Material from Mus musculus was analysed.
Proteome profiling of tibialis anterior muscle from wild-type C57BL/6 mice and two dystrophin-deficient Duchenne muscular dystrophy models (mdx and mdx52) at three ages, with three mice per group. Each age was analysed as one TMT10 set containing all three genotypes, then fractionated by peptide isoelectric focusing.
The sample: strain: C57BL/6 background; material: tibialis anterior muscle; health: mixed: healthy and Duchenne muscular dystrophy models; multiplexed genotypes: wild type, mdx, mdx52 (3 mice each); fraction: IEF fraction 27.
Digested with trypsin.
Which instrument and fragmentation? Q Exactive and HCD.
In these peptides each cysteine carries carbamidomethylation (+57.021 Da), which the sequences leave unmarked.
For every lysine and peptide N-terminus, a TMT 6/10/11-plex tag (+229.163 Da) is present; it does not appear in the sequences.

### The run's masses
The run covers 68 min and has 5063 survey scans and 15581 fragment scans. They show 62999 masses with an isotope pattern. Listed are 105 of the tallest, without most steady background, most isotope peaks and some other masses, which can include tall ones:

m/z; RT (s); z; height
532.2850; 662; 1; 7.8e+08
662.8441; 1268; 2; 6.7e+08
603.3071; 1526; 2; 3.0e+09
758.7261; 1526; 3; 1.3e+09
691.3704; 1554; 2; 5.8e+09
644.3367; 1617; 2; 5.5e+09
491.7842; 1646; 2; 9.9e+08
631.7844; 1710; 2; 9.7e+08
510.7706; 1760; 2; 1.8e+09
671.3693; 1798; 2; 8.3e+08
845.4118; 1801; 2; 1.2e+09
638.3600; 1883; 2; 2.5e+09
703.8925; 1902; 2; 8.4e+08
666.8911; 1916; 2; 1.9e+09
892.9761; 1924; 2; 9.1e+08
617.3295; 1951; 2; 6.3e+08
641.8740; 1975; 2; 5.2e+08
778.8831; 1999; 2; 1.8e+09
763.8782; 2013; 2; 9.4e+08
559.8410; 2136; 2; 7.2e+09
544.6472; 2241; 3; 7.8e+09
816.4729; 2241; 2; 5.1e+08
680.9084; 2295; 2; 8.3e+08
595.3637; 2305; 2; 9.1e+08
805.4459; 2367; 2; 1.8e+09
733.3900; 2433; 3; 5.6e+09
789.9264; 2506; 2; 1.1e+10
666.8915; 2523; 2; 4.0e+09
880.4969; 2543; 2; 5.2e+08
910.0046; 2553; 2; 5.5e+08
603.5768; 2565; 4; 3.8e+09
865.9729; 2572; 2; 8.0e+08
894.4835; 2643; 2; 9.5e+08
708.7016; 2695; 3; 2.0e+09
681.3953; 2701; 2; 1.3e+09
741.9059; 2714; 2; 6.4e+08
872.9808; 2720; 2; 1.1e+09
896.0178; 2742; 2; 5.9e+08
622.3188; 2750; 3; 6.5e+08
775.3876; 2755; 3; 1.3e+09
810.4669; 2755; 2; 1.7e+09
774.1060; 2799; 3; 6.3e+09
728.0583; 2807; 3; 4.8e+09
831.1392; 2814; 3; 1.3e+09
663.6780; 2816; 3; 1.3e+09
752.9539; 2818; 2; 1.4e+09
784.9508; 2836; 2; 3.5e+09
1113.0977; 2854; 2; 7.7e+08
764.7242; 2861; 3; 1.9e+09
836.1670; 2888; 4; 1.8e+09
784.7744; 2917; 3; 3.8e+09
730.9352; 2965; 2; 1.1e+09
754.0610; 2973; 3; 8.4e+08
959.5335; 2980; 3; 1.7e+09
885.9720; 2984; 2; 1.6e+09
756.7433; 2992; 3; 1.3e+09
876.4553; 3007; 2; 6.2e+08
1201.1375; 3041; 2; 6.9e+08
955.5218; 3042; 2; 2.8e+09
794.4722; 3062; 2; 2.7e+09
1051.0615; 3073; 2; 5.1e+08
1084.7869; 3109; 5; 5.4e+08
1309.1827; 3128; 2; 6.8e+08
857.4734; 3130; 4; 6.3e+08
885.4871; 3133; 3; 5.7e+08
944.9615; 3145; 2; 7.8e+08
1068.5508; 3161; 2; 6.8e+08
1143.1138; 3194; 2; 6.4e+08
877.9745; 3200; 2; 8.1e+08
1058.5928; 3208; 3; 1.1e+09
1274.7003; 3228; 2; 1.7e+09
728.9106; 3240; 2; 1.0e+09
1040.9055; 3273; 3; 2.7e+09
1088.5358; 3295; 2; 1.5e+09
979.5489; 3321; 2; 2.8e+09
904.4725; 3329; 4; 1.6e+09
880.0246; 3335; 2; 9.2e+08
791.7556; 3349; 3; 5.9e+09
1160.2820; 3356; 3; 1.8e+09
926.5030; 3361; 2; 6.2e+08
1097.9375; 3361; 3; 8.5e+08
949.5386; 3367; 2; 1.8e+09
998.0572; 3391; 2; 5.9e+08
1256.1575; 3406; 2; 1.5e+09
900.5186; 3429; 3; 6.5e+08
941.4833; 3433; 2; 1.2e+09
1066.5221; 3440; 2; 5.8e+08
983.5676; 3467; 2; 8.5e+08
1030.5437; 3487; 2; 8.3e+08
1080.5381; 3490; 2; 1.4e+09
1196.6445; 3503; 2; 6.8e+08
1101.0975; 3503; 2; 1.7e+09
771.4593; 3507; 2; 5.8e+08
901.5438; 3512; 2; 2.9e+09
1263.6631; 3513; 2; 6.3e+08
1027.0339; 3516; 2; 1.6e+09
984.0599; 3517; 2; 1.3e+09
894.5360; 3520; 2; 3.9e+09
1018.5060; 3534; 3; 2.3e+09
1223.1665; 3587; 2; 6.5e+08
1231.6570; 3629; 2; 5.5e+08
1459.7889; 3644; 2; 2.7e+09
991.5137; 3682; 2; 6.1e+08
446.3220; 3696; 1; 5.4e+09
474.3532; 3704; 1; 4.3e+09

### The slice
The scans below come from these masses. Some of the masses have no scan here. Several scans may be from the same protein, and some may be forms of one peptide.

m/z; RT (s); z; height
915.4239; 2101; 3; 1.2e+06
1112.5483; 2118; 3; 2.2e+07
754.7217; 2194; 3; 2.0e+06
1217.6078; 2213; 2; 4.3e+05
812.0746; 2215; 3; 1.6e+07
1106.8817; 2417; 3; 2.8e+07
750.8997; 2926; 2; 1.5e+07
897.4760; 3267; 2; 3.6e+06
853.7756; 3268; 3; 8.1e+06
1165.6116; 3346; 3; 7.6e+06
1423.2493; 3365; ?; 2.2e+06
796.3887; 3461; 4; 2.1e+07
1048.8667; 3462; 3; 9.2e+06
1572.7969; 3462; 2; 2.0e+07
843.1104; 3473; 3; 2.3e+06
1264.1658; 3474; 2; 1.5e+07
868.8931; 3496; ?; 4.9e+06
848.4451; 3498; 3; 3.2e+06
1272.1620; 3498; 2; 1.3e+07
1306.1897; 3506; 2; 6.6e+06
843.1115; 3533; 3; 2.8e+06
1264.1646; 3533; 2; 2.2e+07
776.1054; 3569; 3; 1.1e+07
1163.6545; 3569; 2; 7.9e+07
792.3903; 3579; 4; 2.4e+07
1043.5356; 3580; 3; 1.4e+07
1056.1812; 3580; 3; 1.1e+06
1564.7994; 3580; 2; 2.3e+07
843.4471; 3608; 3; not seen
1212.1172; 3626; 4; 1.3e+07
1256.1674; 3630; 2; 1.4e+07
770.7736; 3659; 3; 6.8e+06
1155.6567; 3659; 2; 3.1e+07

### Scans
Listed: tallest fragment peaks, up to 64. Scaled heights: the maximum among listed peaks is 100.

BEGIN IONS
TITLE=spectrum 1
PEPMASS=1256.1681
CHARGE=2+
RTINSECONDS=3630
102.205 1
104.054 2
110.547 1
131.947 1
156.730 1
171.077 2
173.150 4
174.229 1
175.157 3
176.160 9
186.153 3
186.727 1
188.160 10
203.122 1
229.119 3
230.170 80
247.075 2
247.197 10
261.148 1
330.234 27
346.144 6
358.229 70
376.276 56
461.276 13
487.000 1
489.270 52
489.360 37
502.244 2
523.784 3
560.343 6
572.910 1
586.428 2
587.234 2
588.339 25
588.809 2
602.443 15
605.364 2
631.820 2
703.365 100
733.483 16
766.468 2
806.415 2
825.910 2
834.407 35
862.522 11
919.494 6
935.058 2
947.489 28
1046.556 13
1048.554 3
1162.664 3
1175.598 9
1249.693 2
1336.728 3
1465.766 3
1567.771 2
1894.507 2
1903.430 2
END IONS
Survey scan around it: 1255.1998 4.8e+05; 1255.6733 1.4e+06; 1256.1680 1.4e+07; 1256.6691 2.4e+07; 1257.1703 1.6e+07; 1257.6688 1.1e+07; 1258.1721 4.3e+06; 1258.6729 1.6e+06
Ion assignments: {"104.054": "imm. M", "229.119": "int(VE)", "230.170": "cleaved tag", "247.075": "int(DM)", "330.234": "a1", "346.144": "int(MVD)", "358.229": "b1", "376.276": "y1", "461.276": "a2", "489.270": "b2", "489.360": "y2", "560.343": "a3", "588.339": "b3", "602.443": "y3", "703.365": "b4", "733.483": "y4", "806.415": "a5", "834.407": "b5", "862.522": "y5", "919.494": "a6", "947.489": "b6", "1046.556": "b7", "1162.664": "y8", "1175.598": "b8", "1249.693": "y9", "1336.728": "y10", "1465.766": "y11"}
Ranked matches:
* QMVDMLVESSSNVEMILK | very strong
Protein: Ryanodine receptor 1 (Ryr1, E9PZQ0)

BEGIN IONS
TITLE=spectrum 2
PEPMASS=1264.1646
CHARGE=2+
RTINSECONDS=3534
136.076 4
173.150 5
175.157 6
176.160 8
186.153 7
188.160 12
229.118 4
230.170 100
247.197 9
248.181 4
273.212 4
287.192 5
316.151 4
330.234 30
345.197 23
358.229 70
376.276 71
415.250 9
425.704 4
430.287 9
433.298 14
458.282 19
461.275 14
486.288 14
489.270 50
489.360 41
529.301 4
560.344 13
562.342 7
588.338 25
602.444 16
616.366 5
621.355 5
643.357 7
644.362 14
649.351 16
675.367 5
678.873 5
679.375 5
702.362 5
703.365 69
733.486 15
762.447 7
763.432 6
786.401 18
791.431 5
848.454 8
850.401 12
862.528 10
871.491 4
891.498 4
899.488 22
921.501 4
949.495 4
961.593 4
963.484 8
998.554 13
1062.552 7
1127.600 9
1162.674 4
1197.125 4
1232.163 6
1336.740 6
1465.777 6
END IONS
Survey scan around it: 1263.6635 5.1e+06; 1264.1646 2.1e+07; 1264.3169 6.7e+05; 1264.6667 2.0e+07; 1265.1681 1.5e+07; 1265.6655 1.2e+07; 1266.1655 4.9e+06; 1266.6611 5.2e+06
Relative to scan 1, the neutral mass is about 15.99 Da heavier. Recurring here: scan 1's y1, y2, y3, y4, y5, y8, y10 and y11. Shifted by that mass: scan 1's b5 to 850.401, b6 to 963.484, b7 to 1062.552.
Ion assignments: {"229.118": "int(VE)", "230.170": "cleaved tag", "316.151": "int(VES)", "330.234": "a1", "358.229": "b1", "376.276": "y1", "461.275": "a2", "489.270": "b2", "489.360": "y2", "560.344": "a3", "588.338": "b3", "602.444": "y3", "675.367": "a4", "703.365": "b4", "733.486": "y4", "786.401": "b5-CH4SO", "850.401": "b5", "862.528": "y5", "899.488": "b6-CH4SO", "961.593": "y6", "963.484": "b6", "998.554": "b7-CH4SO", "1062.552": "b7", "1127.600": "b8-CH4SO", "1162.674": "y8", "1232.163": "p-CH4SO^2", "1336.740": "y10", "1465.777": "y11"}
Ranked matches:
* QMVDM[Oxidation]LVESSSNVEMILK | very strong
Protein: Ryanodine receptor 1 (Ryr1, E9PZQ0)

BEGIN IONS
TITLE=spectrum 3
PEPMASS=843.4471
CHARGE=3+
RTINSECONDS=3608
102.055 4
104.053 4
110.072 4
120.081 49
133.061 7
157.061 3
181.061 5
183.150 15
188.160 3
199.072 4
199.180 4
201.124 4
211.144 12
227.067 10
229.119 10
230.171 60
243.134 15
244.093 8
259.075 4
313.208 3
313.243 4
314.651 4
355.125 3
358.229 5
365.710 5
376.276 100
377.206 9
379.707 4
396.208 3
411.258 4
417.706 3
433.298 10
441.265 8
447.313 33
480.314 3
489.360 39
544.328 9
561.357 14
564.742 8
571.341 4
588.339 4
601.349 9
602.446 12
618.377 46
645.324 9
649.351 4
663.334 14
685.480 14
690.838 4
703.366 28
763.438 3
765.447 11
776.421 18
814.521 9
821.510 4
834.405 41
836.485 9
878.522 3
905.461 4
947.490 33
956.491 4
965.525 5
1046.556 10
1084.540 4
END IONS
Ion assignments: {"102.055": "imm. E", "104.053": "imm. M", "230.171": "cleaved tag", "358.229": "b1", "376.276": "y1", "489.360": "y2", "588.339": "b3", "602.446": "y3", "685.480": "y4-CH4SO", "703.366": "b4", "814.521": "y5-CH4SO", "834.405": "b5", "878.522": "y5", "947.490": "b6", "1046.556": "b7"}
Ranked matches:
* QMVDMLVESSSNVEM[Oxidation]ILK at M+1 | very strong
Protein: Ryanodine receptor 1 (Ryr1, E9PZQ0)

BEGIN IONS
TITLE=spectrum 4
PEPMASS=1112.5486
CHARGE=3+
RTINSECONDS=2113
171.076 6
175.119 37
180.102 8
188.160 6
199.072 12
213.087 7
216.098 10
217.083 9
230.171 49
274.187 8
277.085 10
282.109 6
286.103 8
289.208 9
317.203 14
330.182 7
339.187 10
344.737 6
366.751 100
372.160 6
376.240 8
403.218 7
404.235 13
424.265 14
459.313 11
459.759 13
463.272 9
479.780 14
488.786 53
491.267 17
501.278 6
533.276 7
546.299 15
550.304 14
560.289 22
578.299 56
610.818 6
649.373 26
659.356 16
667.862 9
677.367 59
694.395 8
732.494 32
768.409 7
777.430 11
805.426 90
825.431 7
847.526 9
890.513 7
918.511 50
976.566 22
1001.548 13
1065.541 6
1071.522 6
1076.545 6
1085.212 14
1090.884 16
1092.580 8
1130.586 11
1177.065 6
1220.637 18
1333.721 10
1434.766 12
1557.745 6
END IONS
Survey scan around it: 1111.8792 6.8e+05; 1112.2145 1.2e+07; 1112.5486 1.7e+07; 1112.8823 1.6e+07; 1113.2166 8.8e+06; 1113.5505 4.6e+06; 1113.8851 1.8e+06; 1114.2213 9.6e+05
Ion assignments: {"175.119": "y1", "199.072": "int(ES-H2O)", "216.098": "int(TN)", "217.083": "int(ES)", "230.171": "cleaved tag", "274.187": "y2", "277.085": "int(M[Oxidation]E)", "289.208": "a1", "317.203": "b1", "366.751": "y4^2", "376.240": "a2", "404.235": "b2", "424.265": "y5^2", "459.313": "int(TK)", "463.272": "a3", "479.780": "y6-H2O^2", "488.786": "y6^2", "491.267": "b3", "546.299": "y7^2", "550.304": "a4", "560.289": "b4-H2O", "578.299": "b4", "610.818": "y8^2", "649.373": "a5", "659.356": "b5-H2O", "677.367": "b5", "732.494": "y4", "768.409": "y11^2", "777.430": "a6", "805.426": "b6", "825.431": "y12^2", "847.526": "y5", "890.513": "a7", "918.511": "b7", "976.566": "y6", "1001.548": "b8-CH4SO", "1065.541": "b8", "1090.884": "p-CH4SO^3", "1130.586": "b9-CH4SO", "1220.637": "y8", "1333.721": "y9", "1434.766": "y10"}
Ranked matches:
* SSSSVQLM[Oxidation]ESSESTNTTIEDEDTKVR at M+1 | very strong
Protein: Isoform Alpha KAP of Calcium/calmodulin-dependent protein kinase type II subunit alpha (Camk2a, P11798-2)

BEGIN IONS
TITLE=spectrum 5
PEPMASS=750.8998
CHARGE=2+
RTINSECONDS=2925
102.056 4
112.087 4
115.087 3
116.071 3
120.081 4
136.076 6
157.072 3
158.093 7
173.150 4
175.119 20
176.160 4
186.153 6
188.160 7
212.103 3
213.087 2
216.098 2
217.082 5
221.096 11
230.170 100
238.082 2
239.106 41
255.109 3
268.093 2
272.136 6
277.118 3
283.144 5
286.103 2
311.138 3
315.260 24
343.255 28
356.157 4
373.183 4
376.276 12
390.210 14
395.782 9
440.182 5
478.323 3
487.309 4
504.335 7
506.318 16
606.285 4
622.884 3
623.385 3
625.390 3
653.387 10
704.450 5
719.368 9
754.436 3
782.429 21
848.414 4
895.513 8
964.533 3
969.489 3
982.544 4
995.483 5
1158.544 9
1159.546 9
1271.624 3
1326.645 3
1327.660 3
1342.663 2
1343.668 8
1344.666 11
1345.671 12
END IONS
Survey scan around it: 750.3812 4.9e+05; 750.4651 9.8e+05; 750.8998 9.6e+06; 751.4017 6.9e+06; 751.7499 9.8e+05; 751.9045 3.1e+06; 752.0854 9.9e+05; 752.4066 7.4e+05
Ion assignments: {"102.056": "imm. E", "112.087": "imm. R-NH3", "120.081": "imm. F", "136.076": "imm. Y", "158.093": "y1-NH3", "175.119": "y1", "230.170": "cleaved tag", "272.136": "y2-NH3", "315.260": "a1", "343.255": "b1", "373.183": "y3-NH3", "390.210": "y3", "440.182": "int(YFE)", "478.323": "a2", "506.318": "b2", "606.285": "y5", "625.390": "a3", "653.387": "b3", "719.368": "y6", "754.436": "a4", "782.429": "b4", "848.414": "y7", "895.513": "b5", "964.533": "b6-H2O", "982.544": "b6", "995.483": "y8", "1158.544": "y9", "1159.546": "y9 13C"}
Ranked matches:
* IYFEISETNR | very strong
Protein: Ryanodine receptor 1 (Ryr1, E9PZQ0)

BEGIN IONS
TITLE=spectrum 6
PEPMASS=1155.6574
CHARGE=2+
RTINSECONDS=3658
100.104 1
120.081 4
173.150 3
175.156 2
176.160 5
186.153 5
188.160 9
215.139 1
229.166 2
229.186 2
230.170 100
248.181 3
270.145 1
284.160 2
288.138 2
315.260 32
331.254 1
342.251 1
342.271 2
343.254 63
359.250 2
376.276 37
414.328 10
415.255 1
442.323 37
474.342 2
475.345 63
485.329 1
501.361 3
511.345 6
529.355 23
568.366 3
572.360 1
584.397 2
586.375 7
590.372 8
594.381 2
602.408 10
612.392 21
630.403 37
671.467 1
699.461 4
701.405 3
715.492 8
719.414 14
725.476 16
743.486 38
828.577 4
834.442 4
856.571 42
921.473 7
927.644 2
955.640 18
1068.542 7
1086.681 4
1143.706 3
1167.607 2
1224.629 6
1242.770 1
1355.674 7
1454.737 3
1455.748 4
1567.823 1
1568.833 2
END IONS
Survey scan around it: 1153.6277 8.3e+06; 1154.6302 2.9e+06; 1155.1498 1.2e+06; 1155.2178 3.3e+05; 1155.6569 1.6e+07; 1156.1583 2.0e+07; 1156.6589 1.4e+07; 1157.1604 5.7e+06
Ion assignments: {"120.081": "imm. F", "215.139": "int(TL)", "230.170": "cleaved tag", "288.138": "int(VMG)", "315.260": "a1", "343.254": "b1", "359.250": "y1-NH3", "376.276": "y1", "414.328": "a2", "415.255": "int(STLL)", "442.323": "b2", "475.345": "y2", "501.361": "a3", "511.345": "b3-H2O", "529.355": "b3", "572.360": "y3-H2O", "590.372": "y3", "602.408": "a4", "612.392": "b4-H2O", "630.403": "b4", "701.405": "y4-H2O", "715.492": "a5", "719.414": "y4", "725.476": "b5-H2O", "743.486": "b5", "828.577": "a6", "834.442": "y5", "856.571": "b6", "921.473": "y6", "927.644": "a7", "955.640": "b7", "1068.542": "y7", "1086.681": "b8", "1143.706": "b9", "1167.607": "y8", "1224.629": "y9", "1242.770": "b10", "1355.674": "y10", "1454.737": "y11", "1455.748": "y11 13C", "1567.823": "y12", "1568.833": "y12 13C"}
Ranked matches:
* LVSTLLVMGVFSDEDVK | very strong
Protein: Ryanodine receptor 1 (Ryr1, E9PZQ0)

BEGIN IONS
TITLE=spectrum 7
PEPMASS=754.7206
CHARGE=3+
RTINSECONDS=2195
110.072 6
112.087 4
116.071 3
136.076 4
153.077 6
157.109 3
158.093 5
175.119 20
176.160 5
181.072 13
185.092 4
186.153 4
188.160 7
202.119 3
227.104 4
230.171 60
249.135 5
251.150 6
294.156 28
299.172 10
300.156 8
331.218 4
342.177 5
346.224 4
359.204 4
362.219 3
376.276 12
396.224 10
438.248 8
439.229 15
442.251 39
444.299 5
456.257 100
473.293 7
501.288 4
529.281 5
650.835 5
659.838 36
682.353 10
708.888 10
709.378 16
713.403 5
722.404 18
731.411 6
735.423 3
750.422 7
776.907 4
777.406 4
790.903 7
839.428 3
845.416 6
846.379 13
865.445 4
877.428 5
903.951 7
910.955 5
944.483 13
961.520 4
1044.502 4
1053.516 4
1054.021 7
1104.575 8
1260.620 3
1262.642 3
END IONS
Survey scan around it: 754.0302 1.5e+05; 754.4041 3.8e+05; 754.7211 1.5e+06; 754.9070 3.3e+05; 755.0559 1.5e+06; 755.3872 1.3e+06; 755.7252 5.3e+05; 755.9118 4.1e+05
Ion assignments: {"112.087": "imm. R-NH3", "136.076": "imm. Y", "157.109": "y1-H2O", "158.093": "y1-NH3", "175.119": "y1", "185.092": "int(PS)", "227.104": "int(PE)", "230.171": "cleaved tag", "342.177": "y3-NH3", "359.204": "y3", "438.248": "y4-H2O", "439.229": "y4-NH3", "442.251": "b2", "456.257": "y4", "473.293": "int(DK)", "501.288": "a3", "529.281": "b3", "650.835": "b7-H2O^2", "659.838": "b7^2", "682.353": "y6", "708.888": "y10^2", "709.378": "b8^2", "735.423": "int(KDVY)", "790.903": "b9^2", "839.428": "b10^2", "845.416": "y7", "846.379": "b5", "903.951": "b11^2", "910.955": "y13^2", "944.483": "y8"}
Ranked matches:
* PDSW[Oxidation]DKDVYPEPPSR | moderate
Protein: NADH dehydrogenase [ubiquinone] 1 beta subcomplex subunit 10 (Ndufb10, Q9DCS9), if the peptide is right

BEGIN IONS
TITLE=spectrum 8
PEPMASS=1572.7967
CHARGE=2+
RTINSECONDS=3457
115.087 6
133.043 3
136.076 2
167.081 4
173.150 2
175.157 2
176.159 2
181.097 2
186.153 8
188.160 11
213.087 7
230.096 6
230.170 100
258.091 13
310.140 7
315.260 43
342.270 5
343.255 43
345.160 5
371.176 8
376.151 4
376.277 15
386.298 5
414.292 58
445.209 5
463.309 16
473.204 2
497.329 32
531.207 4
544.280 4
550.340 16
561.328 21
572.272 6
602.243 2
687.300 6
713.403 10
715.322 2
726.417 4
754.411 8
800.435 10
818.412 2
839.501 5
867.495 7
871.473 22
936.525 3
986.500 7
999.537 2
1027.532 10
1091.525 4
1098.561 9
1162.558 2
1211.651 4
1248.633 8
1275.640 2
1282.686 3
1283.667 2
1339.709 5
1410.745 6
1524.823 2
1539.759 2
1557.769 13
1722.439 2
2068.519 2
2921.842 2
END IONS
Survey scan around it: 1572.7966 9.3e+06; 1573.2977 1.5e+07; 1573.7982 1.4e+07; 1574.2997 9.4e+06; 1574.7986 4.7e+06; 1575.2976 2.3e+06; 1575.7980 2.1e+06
Ion assignments: {"133.043": "imm. C(cam)", "136.076": "imm. Y", "213.087": "int(PD)", "230.096": "int(PC-CO)", "230.170": "cleaved tag", "258.091": "int(PC)", "310.140": "int(PPD)", "315.260": "a1", "343.255": "b1", "345.160": "int(LCA)", "371.176": "int(PCL)", "376.151": "int(PDY)", "376.277": "y1", "386.298": "a2", "414.292": "b2", "463.309": "y2", "473.204": "int(PPDY)", "497.329": "b3-CH4SO", "531.207": "int(PCLC)", "550.340": "y3", "561.328": "b3", "572.272": "int(PPDYV)", "602.243": "int(PCLCA)", "687.300": "int(PPDYVD)", "713.403": "y4", "715.322": "int(PCLCAI)", "754.411": "b5-CH4SO", "800.435": "y5", "818.412": "b5", "867.495": "b6-CH4SO", "871.473": "y6", "986.500": "y7", "1027.532": "y18^2", "1091.525": "b7", "1098.561": "b8-CH4SO", "1162.558": "b8", "1211.651": "b9-CH4SO", "1248.633": "y9", "1275.640": "b9", "1282.686": "b10-CH4SO", "1339.709": "b11-CH4SO", "1410.745": "b12-CH4SO", "1539.759": "y12-H2O", "1557.769": "y12"}
Ranked matches:
* IAM[Oxidation]PCLCAIAGALPPDYVDASYSSK | very strong
Protein: Ryanodine receptor 1 (Ryr1, E9PZQ0)

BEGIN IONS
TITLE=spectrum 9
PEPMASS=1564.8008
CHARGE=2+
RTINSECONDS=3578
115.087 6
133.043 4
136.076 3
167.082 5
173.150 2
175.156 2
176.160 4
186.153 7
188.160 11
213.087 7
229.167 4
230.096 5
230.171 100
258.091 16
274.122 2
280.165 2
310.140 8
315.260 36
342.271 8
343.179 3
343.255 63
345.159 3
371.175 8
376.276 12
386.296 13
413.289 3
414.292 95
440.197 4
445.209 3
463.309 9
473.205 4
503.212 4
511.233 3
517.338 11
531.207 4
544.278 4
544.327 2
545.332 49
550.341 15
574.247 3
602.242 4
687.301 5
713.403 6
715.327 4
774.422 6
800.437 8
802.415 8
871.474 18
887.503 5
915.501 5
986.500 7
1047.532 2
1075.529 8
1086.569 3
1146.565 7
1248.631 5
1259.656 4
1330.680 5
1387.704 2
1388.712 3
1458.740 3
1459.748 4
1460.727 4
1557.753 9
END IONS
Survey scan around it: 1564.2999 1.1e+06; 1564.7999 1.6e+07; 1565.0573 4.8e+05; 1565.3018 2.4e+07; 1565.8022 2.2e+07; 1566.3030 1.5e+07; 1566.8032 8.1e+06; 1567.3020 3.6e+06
Against scan 8, the neutral mass is about 15.99 Da lighter. The peaks in common include scan 8's y2, y3, y4, y5, y6, y7, y9 and y12. Moved by the same mass: scan 8's b3 to 545.332, b5 to 802.415, b7 to 1075.529, b8 to 1146.565, b9 to 1259.656.
Ion assignments: {"133.043": "imm. C(cam)", "136.076": "imm. Y", "213.087": "int(PD)", "230.096": "int(PC-CO)", "230.171": "cleaved tag", "258.091": "int(PC)", "274.122": "int(CL)", "310.140": "int(PPD)", "315.260": "a1", "343.255": "b1", "345.159": "int(LCA)", "371.175": "int(PCL)", "376.276": "y1", "386.296": "a2", "414.292": "b2", "463.309": "y2", "473.205": "int(PPDY)", "517.338": "a3", "531.207": "int(PCLC)", "545.332": "b3", "550.341": "y3", "602.242": "int(PCLCA)", "687.301": "int(PPDYVD)", "713.403": "y4", "715.327": "int(PCLCAI)", "774.422": "a5", "800.437": "y5", "802.415": "b5", "871.474": "y6", "887.503": "a6", "915.501": "b6", "986.500": "y7", "1047.532": "a7", "1075.529": "b7", "1146.565": "b8", "1248.631": "y9", "1259.656": "b9", "1330.680": "b10", "1387.704": "b11", "1458.740": "b12", "1459.748": "b12 13C", "1557.753": "y12"}
Ranked matches:
* IAMPCLCAIAGALPPDYVDASYSSK | very strong
Protein: Ryanodine receptor 1 (Ryr1, E9PZQ0)

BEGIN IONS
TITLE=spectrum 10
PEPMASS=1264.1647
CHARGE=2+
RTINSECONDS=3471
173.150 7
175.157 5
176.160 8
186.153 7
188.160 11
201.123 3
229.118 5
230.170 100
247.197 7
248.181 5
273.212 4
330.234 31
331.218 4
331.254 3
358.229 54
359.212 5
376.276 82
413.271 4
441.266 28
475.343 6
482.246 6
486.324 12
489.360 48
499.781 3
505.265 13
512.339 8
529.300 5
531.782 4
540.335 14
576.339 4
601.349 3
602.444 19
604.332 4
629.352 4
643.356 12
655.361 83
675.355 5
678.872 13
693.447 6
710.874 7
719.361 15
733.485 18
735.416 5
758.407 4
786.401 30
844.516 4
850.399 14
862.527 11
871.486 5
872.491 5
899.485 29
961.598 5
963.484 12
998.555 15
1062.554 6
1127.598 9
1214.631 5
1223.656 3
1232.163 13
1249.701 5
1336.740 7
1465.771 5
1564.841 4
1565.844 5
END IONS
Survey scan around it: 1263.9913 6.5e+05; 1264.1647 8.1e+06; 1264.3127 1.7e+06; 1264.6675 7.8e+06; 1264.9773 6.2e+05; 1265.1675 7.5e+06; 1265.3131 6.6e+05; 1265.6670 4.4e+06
The same precursor as scan 2. A modification may sit on another residue here, which would move the fragments between the two sites. Recurring here: scan 2's y1, y2, y3, y4, y5, y6, y10 and y11.
Ion assignments: {"201.123": "int(VE-CO)", "229.118": "int(VE)", "230.170": "cleaved tag", "330.234": "a1", "358.229": "b1", "376.276": "y1", "441.266": "b2-CH4SO", "489.360": "y2", "505.265": "b2", "540.335": "b3-CH4SO", "576.339": "a3", "602.444": "y3", "604.332": "b3", "655.361": "b4-CH4SO", "719.361": "b4", "733.485": "y4", "786.401": "b5-CH4SO", "844.516": "y5-H2O", "850.399": "b5", "862.527": "y5", "899.485": "b6-CH4SO", "961.598": "y6", "963.484": "b6", "998.555": "b7-CH4SO", "1062.554": "b7", "1127.598": "b8-CH4SO", "1214.631": "b9-CH4SO", "1232.163": "p-CH4SO^2", "1249.701": "y9", "1336.740": "y10", "1465.771": "y11", "1564.841": "y12", "1565.844": "y12 13C"}
Ranked matches:
* QM[Oxidation]VDMLVESSSNVEMILK | very strong
Protein: Ryanodine receptor 1 (Ryr1, E9PZQ0)

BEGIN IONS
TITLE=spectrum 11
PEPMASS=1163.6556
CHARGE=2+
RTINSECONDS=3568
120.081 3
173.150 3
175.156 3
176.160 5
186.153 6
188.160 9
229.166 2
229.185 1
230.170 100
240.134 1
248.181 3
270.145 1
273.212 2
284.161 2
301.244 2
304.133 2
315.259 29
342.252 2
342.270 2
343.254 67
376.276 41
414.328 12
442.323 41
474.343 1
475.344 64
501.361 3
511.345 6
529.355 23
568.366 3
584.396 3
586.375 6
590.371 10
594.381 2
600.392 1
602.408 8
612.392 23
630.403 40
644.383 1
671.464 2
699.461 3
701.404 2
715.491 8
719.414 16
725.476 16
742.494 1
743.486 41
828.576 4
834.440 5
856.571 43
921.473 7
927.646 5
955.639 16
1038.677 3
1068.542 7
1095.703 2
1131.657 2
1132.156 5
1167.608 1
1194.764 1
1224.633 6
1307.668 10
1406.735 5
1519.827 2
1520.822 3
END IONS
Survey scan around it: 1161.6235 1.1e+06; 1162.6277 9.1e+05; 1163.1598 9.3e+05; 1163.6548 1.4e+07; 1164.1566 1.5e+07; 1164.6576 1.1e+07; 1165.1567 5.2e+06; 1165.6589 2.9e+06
Relative to scan 6, the neutral mass is about 16.00 Da heavier. Shared peaks include that scan's y2, y3, y4, y5, y6, y7, y8 and y9.
Ion assignments: {"120.081": "imm. F", "230.170": "cleaved tag", "304.133": "int(VM[Oxidation]G)", "315.259": "a1", "343.254": "b1", "376.276": "y1", "414.328": "a2", "442.323": "b2", "475.344": "y2", "501.361": "a3", "511.345": "b3-H2O", "529.355": "b3", "590.371": "y3", "602.408": "a4", "612.392": "b4-H2O", "630.403": "b4", "701.404": "y4-H2O", "715.491": "a5", "719.414": "y4", "725.476": "b5-H2O", "743.486": "b5", "828.576": "a6", "834.440": "y5", "856.571": "b6", "921.473": "y6", "927.646": "a7", "955.639": "b7", "1038.677": "b8-CH4SO", "1068.542": "y7", "1095.703": "b9-CH4SO", "1131.657": "p-CH4SO^2", "1132.156": "p-CH4SO^2 13C", "1167.608": "y8", "1194.764": "b10-CH4SO", "1224.633": "y9", "1307.668": "y10-CH4SO", "1406.735": "y11-CH4SO", "1519.827": "y12-CH4SO", "1520.822": "y12-CH4SO 13C"}
Ranked matches:
* LVSTLLVM[Oxidation]GVFSDEDVK | very strong
Protein: Ryanodine receptor 1 (Ryr1, E9PZQ0)

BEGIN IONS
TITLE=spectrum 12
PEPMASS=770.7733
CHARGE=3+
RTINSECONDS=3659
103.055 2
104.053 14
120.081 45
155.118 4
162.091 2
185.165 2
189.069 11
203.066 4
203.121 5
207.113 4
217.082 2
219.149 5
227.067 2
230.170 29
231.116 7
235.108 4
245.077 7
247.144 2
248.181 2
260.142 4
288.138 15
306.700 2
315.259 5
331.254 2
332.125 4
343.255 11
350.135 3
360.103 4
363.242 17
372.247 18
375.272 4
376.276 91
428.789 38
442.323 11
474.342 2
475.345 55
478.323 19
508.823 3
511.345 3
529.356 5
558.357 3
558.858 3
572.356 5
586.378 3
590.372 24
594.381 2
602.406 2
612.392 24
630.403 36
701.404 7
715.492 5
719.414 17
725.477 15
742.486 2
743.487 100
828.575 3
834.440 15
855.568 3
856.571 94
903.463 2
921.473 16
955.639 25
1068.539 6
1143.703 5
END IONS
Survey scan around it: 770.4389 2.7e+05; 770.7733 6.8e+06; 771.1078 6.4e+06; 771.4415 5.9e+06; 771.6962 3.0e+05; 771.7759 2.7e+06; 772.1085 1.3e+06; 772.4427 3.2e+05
Same neutral mass as scan 6, at another charge and at about the same time. The peaks in common include scan 6's b9, y1, y2, y3, y4, y5, y6 and y7.
Ion assignments: {"104.053": "imm. M", "120.081": "imm. F", "189.069": "int(MG)", "203.066": "int(SD)", "203.121": "int(VM-CO)", "207.113": "int(FS-CO)", "217.082": "int(DE-CO)", "219.149": "int(VF-CO)", "227.067": "int(DE-H2O)", "230.170": "cleaved tag", "231.116": "int(VM)", "235.108": "int(FS)", "245.077": "int(DE)", "247.144": "int(VF)", "288.138": "int(VMG)", "315.259": "a1", "332.125": "int(FSD-H2O)", "343.255": "b1", "350.135": "int(FSD)", "360.103": "int(DED)", "376.276": "y1", "442.323": "b2", "475.345": "y2", "511.345": "b3-H2O", "529.356": "b3", "572.356": "y3-H2O", "590.372": "y3", "602.406": "a4", "612.392": "b4-H2O", "630.403": "b4", "701.404": "y4-H2O", "715.492": "a5", "719.414": "y4", "725.477": "b5-H2O", "743.487": "b5", "828.575": "a6", "834.440": "y5", "856.571": "b6", "903.463": "y6-H2O", "921.473": "y6", "955.639": "b7", "1068.539": "y7", "1143.703": "b9"}
Ranked matches:
* LVSTLLVMGVFSDEDVK | very strong
Protein: Ryanodine receptor 1 (Ryr1, E9PZQ0)

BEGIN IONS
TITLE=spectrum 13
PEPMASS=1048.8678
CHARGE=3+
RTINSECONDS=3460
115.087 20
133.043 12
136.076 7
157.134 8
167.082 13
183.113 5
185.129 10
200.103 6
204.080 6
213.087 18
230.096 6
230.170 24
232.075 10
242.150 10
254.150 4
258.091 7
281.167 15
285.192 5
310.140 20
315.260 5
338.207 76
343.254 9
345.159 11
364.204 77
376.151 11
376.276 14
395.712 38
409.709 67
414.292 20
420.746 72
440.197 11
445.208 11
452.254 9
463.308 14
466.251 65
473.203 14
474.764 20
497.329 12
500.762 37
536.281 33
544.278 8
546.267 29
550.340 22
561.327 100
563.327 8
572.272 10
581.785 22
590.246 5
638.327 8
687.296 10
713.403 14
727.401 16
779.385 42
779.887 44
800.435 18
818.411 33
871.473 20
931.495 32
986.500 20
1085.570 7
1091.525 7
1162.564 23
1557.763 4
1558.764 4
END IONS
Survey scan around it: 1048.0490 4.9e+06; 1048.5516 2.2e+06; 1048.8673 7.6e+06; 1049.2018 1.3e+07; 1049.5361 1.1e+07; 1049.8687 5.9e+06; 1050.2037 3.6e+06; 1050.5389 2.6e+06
The same neutral mass as scan 8, in a different charge state and at about the same time. Shared peaks include that scan's y1, y2, y3, y4, y5, y6, y7 and y12.
Ion assignments: {"133.043": "imm. C(cam)", "136.076": "imm. Y", "200.103": "int(AGA)", "230.170": "cleaved tag", "242.150": "int(IAG)", "310.140": "int(PPD)", "315.260": "a1", "343.254": "b1", "345.159": "int(LCA)", "376.151": "int(PDY)", "376.276": "y1", "414.292": "b2", "463.308": "y2", "473.203": "int(PPDY)", "497.329": "b3-CH4SO", "550.340": "y3", "561.327": "b3", "572.272": "int(PPDYV)", "590.246": "int(PDYVD)", "687.296": "int(PPDYVD)", "713.403": "y4", "779.385": "y12^2", "779.887": "y12^2 13C", "800.435": "y5", "818.411": "b5", "871.473": "y6", "931.495": "b6", "986.500": "y7", "1085.570": "y8", "1091.525": "b7", "1162.564": "b8", "1557.763": "y12", "1558.764": "y12 13C"}
Ranked matches:
* IAM[Oxidation]PCLCAIAGALPPDYVDASYSSK | very strong
Protein: Ryanodine receptor 1 (Ryr1, E9PZQ0)

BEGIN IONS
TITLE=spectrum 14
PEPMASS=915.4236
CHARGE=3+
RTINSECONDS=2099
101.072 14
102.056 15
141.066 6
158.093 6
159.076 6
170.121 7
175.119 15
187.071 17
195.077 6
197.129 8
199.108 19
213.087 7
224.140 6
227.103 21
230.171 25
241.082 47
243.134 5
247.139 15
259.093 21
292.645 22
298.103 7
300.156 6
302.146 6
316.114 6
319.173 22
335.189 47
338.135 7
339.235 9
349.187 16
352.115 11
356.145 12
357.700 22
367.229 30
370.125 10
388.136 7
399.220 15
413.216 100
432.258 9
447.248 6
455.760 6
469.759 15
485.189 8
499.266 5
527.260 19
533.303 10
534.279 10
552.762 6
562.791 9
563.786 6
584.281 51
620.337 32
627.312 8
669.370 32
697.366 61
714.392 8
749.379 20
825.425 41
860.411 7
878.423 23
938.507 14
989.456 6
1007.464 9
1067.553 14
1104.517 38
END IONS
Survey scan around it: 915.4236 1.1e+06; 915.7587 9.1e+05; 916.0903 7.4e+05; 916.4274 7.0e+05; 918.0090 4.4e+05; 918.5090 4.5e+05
Ion assignments: {"101.072": "imm. Q", "102.056": "imm. E", "158.093": "y1-NH3", "159.076": "int(EG-CO)", "175.119": "y1", "187.071": "int(EG)", "199.108": "int(EP-CO)", "227.103": "int(EP)", "230.171": "cleaved tag", "241.082": "int(EE-H2O)", "243.134": "int(LE)", "259.093": "int(EE)", "292.645": "b3^2", "298.103": "int(EGE-H2O)", "300.156": "int(LEG)", "302.146": "y3-NH3", "316.114": "int(EGE)", "319.173": "y3", "338.135": "int(EEP-H2O)", "339.235": "a1", "349.187": "b4^2", "356.145": "int(EEP)", "367.229": "b1", "370.125": "int(EEE-H2O)", "388.136": "int(EEE)", "413.216": "b5^2", "432.258": "y4", "469.759": "b6^2", "485.189": "int(EEEP)", "499.266": "a2", "527.260": "b2", "533.303": "y5", "534.279": "b7^2", "552.762": "y10^2", "562.791": "b8^2", "584.281": "b3", "620.337": "y6", "627.312": "b9^2", "669.370": "a4", "697.366": "b4", "749.379": "y7", "825.425": "b5", "860.411": "y8-H2O", "878.423": "y8", "938.507": "b6", "989.456": "y9-H2O", "1007.464": "y9", "1067.553": "b7", "1104.517": "y10"}
Ranked matches:
* HCGIQLEGEEEEPEEESTLGSR | very strong
Protein: Ryanodine receptor 1 (Ryr1, E9PZQ0)

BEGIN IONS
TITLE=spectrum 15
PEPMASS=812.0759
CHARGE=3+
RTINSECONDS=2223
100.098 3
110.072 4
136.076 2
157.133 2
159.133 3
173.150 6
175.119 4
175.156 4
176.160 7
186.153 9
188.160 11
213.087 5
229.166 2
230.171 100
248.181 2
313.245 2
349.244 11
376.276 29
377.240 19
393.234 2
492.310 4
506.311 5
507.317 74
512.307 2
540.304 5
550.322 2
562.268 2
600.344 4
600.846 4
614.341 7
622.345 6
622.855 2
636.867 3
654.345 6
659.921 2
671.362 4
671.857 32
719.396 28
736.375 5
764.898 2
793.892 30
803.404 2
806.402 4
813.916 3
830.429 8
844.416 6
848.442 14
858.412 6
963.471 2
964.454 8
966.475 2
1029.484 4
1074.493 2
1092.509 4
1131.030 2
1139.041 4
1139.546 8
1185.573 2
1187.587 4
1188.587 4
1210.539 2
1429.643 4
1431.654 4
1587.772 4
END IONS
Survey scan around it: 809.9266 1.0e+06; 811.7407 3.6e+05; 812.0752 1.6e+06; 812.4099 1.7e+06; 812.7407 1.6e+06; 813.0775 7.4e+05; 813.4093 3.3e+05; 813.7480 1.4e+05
Ion assignments: {"136.076": "imm. Y", "213.087": "int(PD)", "230.171": "cleaved tag", "349.244": "a1", "376.276": "y1", "377.240": "b1", "506.311": "b4^2", "507.317": "y2", "512.307": "a2", "540.304": "b2", "614.341": "b6^2", "622.345": "y3", "654.345": "b3", "671.857": "b7^2", "719.396": "y4", "736.375": "b8^2", "793.892": "b9^2", "806.402": "p-NH3^3", "830.429": "y5-H2O", "848.442": "y5", "858.412": "b10^2", "963.471": "y6", "964.454": "b12^2", "1029.484": "y13^2", "1074.493": "y7-H2O", "1092.509": "y7"}
Ranked matches:
* FYNKSEDEDEPDMK | very strong
Protein: Ryanodine receptor 1 (Ryr1, E9PZQ0)

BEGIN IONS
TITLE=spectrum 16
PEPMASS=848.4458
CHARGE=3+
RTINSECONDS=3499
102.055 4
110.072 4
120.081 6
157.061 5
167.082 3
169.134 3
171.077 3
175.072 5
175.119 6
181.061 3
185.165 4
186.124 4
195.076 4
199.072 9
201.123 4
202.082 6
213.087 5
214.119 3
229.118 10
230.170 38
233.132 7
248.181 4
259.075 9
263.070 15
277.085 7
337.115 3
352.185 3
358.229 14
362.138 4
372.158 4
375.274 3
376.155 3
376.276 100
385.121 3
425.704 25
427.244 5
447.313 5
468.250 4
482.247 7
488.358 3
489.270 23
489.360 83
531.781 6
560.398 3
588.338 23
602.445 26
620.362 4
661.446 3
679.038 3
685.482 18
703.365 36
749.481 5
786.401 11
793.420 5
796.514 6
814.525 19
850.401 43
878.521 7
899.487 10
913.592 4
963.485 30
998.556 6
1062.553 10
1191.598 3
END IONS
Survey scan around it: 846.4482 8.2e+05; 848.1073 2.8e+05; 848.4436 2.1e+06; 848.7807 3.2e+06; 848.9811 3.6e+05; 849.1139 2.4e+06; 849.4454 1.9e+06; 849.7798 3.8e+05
Compared with scan 10, this peptide measures about 16.00 Da heavier. Shared peaks include that scan's b1, b5, b6, b7, y1, y2 and y3. Moved by the same mass: that scan's y4 to 749.481, y5 to 878.521.
Ion assignments: {"102.055": "imm. E", "157.061": "int(SS-H2O)", "175.072": "int(SS)", "186.124": "int(NV-CO)", "201.123": "int(VE-CO)", "202.082": "int(SN)", "214.119": "int(NV)", "229.118": "int(VE)", "230.170": "cleaved tag", "259.075": "int(EM[Oxidation]-H2O)", "263.070": "int(DM[Oxidation])", "277.085": "int(EM[Oxidation])", "358.229": "b1", "362.138": "int(VDM[Oxidation])", "376.155": "int(DM[Oxidation]L)", "376.276": "y1", "489.270": "b2", "489.360": "y2", "588.338": "b3", "602.445": "y3", "685.482": "y4-CH4SO", "703.365": "b4", "749.481": "y4", "786.401": "b5-CH4SO", "814.525": "y5-CH4SO", "850.401": "b5", "878.521": "y5", "899.487": "b6-CH4SO", "913.592": "y6-CH4SO", "963.485": "b6", "998.556": "b7-CH4SO", "1062.553": "b7", "1191.598": "b8"}
Ranked matches:
* QMVDM[Oxidation]LVESSSNVEM[Oxidation]ILK | very strong
Protein: Ryanodine receptor 1 (Ryr1, E9PZQ0)

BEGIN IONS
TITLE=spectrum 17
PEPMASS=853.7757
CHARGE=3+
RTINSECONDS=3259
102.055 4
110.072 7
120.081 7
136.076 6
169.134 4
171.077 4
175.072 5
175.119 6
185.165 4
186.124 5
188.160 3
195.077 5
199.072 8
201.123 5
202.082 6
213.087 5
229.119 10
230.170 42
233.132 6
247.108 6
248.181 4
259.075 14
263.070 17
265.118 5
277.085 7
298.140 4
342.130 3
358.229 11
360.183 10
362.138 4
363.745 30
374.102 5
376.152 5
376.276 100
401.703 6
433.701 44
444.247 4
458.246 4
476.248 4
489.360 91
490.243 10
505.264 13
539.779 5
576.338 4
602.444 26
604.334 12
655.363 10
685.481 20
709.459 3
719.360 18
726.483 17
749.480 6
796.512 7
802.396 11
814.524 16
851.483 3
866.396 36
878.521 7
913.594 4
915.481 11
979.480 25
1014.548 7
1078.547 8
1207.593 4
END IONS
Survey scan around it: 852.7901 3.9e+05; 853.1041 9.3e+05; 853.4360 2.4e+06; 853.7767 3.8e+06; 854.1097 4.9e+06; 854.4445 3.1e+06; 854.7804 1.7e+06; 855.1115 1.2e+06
Compared with scan 16, the neutral mass is about 15.99 Da heavier. Recurring here: scan 16's b1, y1, y2, y3, y4 and y5. Shifted by that mass: that scan's b5 to 866.396, b6 to 979.480, b7 to 1078.547, b8 to 1207.593.
Ion assignments: {"102.055": "imm. E", "230.170": "cleaved tag", "358.229": "b1", "376.152": "int(VEM[Oxidation])", "376.276": "y1", "489.360": "y2", "602.444": "y3", "685.481": "y4-CH4SO", "749.480": "y4", "814.524": "y5-CH4SO", "866.396": "b5", "878.521": "y5", "913.594": "y6-CH4SO", "979.480": "b6", "1078.547": "b7", "1207.593": "b8"}
Ranked matches:
* QM[Dioxidation]VDMLVESSSNVEM[Oxidation]ILK | weak
* QMVDM[Dioxidation]LVESSSNVEM[Oxidation]ILK | very weak
Localization is not certain.
Protein: Ryanodine receptor 1 (Ryr1, E9PZQ0)

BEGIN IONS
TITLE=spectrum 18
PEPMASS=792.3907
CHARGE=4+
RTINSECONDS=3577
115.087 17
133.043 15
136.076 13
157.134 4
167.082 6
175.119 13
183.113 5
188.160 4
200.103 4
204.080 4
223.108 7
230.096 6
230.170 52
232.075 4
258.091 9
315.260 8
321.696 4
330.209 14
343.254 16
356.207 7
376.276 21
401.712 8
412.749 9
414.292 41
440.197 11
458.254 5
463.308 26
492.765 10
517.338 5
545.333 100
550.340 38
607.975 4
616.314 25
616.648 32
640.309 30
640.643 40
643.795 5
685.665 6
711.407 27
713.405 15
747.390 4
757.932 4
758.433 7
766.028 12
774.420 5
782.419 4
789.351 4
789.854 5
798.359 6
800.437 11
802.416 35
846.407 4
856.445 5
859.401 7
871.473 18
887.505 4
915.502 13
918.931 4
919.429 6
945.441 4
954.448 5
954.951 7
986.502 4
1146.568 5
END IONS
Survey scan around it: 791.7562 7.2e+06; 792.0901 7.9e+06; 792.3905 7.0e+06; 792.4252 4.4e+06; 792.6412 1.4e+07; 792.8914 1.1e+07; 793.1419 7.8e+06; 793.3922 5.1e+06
Compared with scan 9, this peptide measures about 37.95 Da heavier. The peaks in common include scan 9's b8, y1, y2, y3, y4, y5, y6 and y7.
Ion assignments: {"133.043": "imm. C(cam)", "136.076": "imm. Y", "200.103": "int(AGA)", "204.080": "int(CA-CO)", "230.096": "int(PC-CO)", "230.170": "cleaved tag", "232.075": "int(CA)", "258.091": "int(PC)", "315.260": "a1", "343.254": "b1", "376.276": "y1", "414.292": "b2", "463.308": "y2", "517.338": "a3", "545.333": "b3", "550.340": "y3", "713.405": "y4", "774.420": "a5", "782.419": "y5-H2O", "789.351": "y12-H2O^2", "789.854": "y12-H2O^2 13C", "798.359": "y12^2", "800.437": "y5", "802.416": "b5", "871.473": "y6", "887.505": "a6", "915.502": "b6", "918.931": "y15^2", "919.429": "y15^2 13C", "945.441": "y16-H2O^2", "954.448": "y16^2", "954.951": "y16^2 13C", "986.502": "y7", "1146.568": "b8"}
Ranked matches:
* IAMPCLCAIAGALPPDYVDASYSSK + a calcium ion in place of two protons (+37.947 Da) (site open) | strong
Protein: Ryanodine receptor 1 (Ryr1, E9PZQ0)

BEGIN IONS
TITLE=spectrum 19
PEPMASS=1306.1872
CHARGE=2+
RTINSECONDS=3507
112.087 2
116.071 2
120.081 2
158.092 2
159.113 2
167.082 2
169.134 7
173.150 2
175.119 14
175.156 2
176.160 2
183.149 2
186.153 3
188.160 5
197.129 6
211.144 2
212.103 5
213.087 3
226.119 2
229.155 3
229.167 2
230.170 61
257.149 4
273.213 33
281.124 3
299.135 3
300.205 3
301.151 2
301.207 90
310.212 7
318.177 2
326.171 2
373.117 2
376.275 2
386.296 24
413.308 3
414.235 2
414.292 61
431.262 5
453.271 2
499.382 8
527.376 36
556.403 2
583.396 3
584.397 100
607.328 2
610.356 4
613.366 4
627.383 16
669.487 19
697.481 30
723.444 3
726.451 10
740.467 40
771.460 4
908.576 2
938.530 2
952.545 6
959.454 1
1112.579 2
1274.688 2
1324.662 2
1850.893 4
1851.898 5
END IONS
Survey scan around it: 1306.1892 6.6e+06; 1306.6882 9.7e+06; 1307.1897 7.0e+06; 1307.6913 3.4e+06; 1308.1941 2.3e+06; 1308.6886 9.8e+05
Ion assignments: {"112.087": "imm. R-NH3", "158.092": "y1-NH3", "169.134": "int(PV-CO)", "175.119": "y1", "183.149": "int(LP-CO)", "197.129": "int(PV)", "211.144": "int(LP)", "212.103": "int(PN)", "213.087": "int(PD)", "229.155": "int(LE[Methyl]-CO)", "230.170": "cleaved tag", "257.149": "int(LE[Methyl])", "273.213": "a1", "281.124": "int(PNS-H2O)", "299.135": "int(PNS)", "301.151": "y2-NH3", "301.207": "b1", "310.212": "int(IPV)", "318.177": "y2", "326.171": "int(PDI)", "373.117": "int(CPD)", "386.296": "a2", "414.235": "y3-NH3", "414.292": "b2", "431.262": "y3", "453.271": "int(PVLE[Methyl])", "499.382": "a3", "527.376": "b3", "556.403": "a4", "584.397": "b4", "610.356": "y5-NH3", "627.383": "y5", "669.487": "a5", "697.481": "b5", "723.444": "y6-NH3", "740.467": "y6", "908.576": "b7", "952.545": "y8", "1112.579": "y9", "1324.662": "y11-CH4SO", "1850.893": "y16-CH4SO", "1851.898": "y16-CH4SO 13C"}
Ranked matches:
* AILGLPNSVEEM[Oxidation]CPDIPVLE[Methyl]R | strong
Protein: Ryanodine receptor 1 (Ryr1, E9PZQ0)

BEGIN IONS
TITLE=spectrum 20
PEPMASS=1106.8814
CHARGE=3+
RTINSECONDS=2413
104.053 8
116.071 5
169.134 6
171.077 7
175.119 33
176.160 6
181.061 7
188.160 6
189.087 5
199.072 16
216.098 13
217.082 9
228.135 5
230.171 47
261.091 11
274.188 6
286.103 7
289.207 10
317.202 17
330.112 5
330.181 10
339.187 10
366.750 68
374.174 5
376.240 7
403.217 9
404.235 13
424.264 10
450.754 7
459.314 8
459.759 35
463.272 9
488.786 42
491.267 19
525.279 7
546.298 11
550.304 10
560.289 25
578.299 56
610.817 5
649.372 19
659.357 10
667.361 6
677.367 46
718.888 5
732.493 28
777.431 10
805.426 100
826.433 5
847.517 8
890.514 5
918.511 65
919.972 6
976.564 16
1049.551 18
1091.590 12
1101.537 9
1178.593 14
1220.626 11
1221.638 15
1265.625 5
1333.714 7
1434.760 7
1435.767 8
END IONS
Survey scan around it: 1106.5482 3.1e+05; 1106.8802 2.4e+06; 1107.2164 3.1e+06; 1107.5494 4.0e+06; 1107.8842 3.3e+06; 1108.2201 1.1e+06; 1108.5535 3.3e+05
Ion assignments: {"104.053": "imm. M", "171.077": "int(ST-H2O)", "175.119": "y1", "189.087": "int(ST)", "199.072": "int(ES-H2O)", "216.098": "int(TN)", "217.082": "int(ES)", "228.135": "int(VQ)", "230.171": "cleaved tag", "261.091": "int(ME)", "274.188": "y2", "289.207": "a1", "317.202": "b1", "366.750": "y4^2", "374.174": "int(LME)", "376.240": "a2", "404.235": "b2", "424.264": "y5^2", "459.314": "int(TK)", "463.272": "a3", "488.786": "y6^2", "491.267": "b3", "546.298": "y7^2", "550.304": "a4", "560.289": "b4-H2O", "578.299": "b4", "610.817": "y8^2", "649.372": "a5", "659.357": "b5-H2O", "667.361": "y9^2", "677.367": "b5", "732.493": "y4", "777.431": "a6", "805.426": "b6", "847.517": "y5", "890.514": "a7", "918.511": "b7", "976.564": "y6", "1049.551": "b8", "1091.590": "y7", "1178.593": "b9", "1220.626": "y8", "1221.638": "y8 13C", "1265.625": "b10", "1333.714": "y9", "1434.760": "y10", "1435.767": "y10 13C"}
Ranked matches:
* SSSSVQLMESSESTNTTIEDEDTKVR | very strong
Protein: Isoform Alpha KAP of Calcium/calmodulin-dependent protein kinase type II subunit alpha (Camk2a, P11798-2)

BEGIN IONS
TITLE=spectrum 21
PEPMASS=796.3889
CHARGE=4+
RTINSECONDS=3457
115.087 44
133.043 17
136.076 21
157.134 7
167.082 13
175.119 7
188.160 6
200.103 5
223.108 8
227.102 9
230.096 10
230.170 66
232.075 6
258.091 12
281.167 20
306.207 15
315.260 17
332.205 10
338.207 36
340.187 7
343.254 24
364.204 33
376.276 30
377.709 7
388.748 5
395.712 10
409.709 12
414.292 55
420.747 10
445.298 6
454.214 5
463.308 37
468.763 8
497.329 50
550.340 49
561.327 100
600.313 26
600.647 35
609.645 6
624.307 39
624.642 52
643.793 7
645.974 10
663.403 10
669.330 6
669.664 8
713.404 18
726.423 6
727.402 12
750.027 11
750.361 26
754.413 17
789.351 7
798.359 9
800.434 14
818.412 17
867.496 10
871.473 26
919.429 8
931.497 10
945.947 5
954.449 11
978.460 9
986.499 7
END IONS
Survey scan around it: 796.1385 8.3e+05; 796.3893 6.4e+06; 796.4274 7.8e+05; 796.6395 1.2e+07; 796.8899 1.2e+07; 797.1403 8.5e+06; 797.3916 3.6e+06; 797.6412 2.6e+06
Relative to scan 18, the neutral mass is about 15.99 Da heavier. Shared peaks include that scan's y1, y2, y3, y4, y5, y6, y12^2 and y16^2. Moved by the same mass: that scan's b3 to 561.327, b5 to 818.412, b6 to 931.497.
Ion assignments: {"133.043": "imm. C(cam)", "136.076": "imm. Y", "200.103": "int(AGA)", "230.170": "cleaved tag", "315.260": "a1", "343.254": "b1", "376.276": "y1", "414.292": "b2", "445.298": "y2-H2O", "463.308": "y2", "497.329": "b3-CH4SO", "550.340": "y3", "561.327": "b3", "643.793": "y9^2", "713.404": "y4", "754.413": "b5-CH4SO", "789.351": "y12-H2O^2", "798.359": "y12^2", "800.434": "y5", "818.412": "b5", "867.496": "b6-CH4SO", "871.473": "y6", "931.497": "b6", "954.449": "y16^2"}
Ranked matches:
* IAM[Oxidation]PCLCAIAGALPPDYVDASYSSK, carrying a calcium ion in place of two protons (+37.947 Da) at an undetermined site | strong
Protein: Ryanodine receptor 1 (Ryr1, E9PZQ0)

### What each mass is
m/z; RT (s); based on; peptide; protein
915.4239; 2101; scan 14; HCGIQLEGEEEEPEEESTLGSR; Ryr1
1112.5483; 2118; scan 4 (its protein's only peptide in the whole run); SSSSVQLM[Oxidation]ESSESTNTTIEDEDTKVR at M+1; Camk2a (rests on one peptide)
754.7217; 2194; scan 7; PDSW[Oxidation]DKDVYPEPPSR (uncertain); Ndufb10, if the peptide is right
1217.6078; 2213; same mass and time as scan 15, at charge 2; FYNKSEDEDEPDMK; Ryr1
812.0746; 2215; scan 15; FYNKSEDEDEPDMK; Ryr1
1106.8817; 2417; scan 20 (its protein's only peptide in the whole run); SSSSVQLMESSESTNTTIEDEDTKVR; Camk2a (rests on one peptide)
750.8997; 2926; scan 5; IYFEISETNR; Ryr1
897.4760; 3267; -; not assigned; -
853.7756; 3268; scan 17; QM[Dioxidation]VDMLVESSSNVEM[Oxidation]ILK (site uncertain); Ryr1
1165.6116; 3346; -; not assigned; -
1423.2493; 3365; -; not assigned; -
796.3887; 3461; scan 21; IAM[Oxidation]PCLCAIAGALPPDYVDASYSSK + a calcium ion in place of two protons (+37.947 Da) (site open); Ryr1
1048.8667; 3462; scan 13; IAM[Oxidation]PCLCAIAGALPPDYVDASYSSK; Ryr1
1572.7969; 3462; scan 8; IAM[Oxidation]PCLCAIAGALPPDYVDASYSSK; Ryr1
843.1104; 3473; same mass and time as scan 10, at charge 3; QM[Oxidation]VDMLVESSSNVEMILK; Ryr1
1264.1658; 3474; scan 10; QM[Oxidation]VDMLVESSSNVEMILK; Ryr1
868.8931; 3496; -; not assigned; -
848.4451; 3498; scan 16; QMVDM[Oxidation]LVESSSNVEM[Oxidation]ILK; Ryr1
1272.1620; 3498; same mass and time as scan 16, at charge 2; QMVDM[Oxidation]LVESSSNVEM[Oxidation]ILK; Ryr1
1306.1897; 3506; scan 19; AILGLPNSVEEM[Oxidation]CPDIPVLE[Methyl]R; Ryr1
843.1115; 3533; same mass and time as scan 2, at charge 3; QMVDM[Oxidation]LVESSSNVEMILK; Ryr1
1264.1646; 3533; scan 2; QMVDM[Oxidation]LVESSSNVEMILK; Ryr1
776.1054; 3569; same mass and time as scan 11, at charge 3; LVSTLLVM[Oxidation]GVFSDEDVK; Ryr1
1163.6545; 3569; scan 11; LVSTLLVM[Oxidation]GVFSDEDVK; Ryr1
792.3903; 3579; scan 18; IAMPCLCAIAGALPPDYVDASYSSK plus a calcium ion in place of two protons (+37.947 Da), site not determined; Ryr1
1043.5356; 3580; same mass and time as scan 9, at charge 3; IAMPCLCAIAGALPPDYVDASYSSK; Ryr1
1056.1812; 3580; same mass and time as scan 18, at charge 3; IAMPCLCAIAGALPPDYVDASYSSK, carrying a calcium ion in place of two protons (+37.947 Da) at an undetermined site; Ryr1
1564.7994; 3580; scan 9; IAMPCLCAIAGALPPDYVDASYSSK; Ryr1
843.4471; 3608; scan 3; QMVDMLVESSSNVEM[Oxidation]ILK at M+1; Ryr1
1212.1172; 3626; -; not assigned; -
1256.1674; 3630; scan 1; QMVDMLVESSSNVEMILK; Ryr1
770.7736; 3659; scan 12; LVSTLLVMGVFSDEDVK; Ryr1
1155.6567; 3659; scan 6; LVSTLLVMGVFSDEDVK; Ryr1

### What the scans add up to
- Scans 1, 2, 3, 5, 6, 8, 9, 10, 11, 12, 13, 14, 15, 16, 17, 18, 19 and 21: 7 peptides of Ryanodine receptor 1 (Ryr1, E9PZQ0). These scans cover residues 1846-1862, 2042-2063, 2699-2723, 3229-3249, 4046-4063, 4196-4205 and 4860-4873 of its 5035 residues.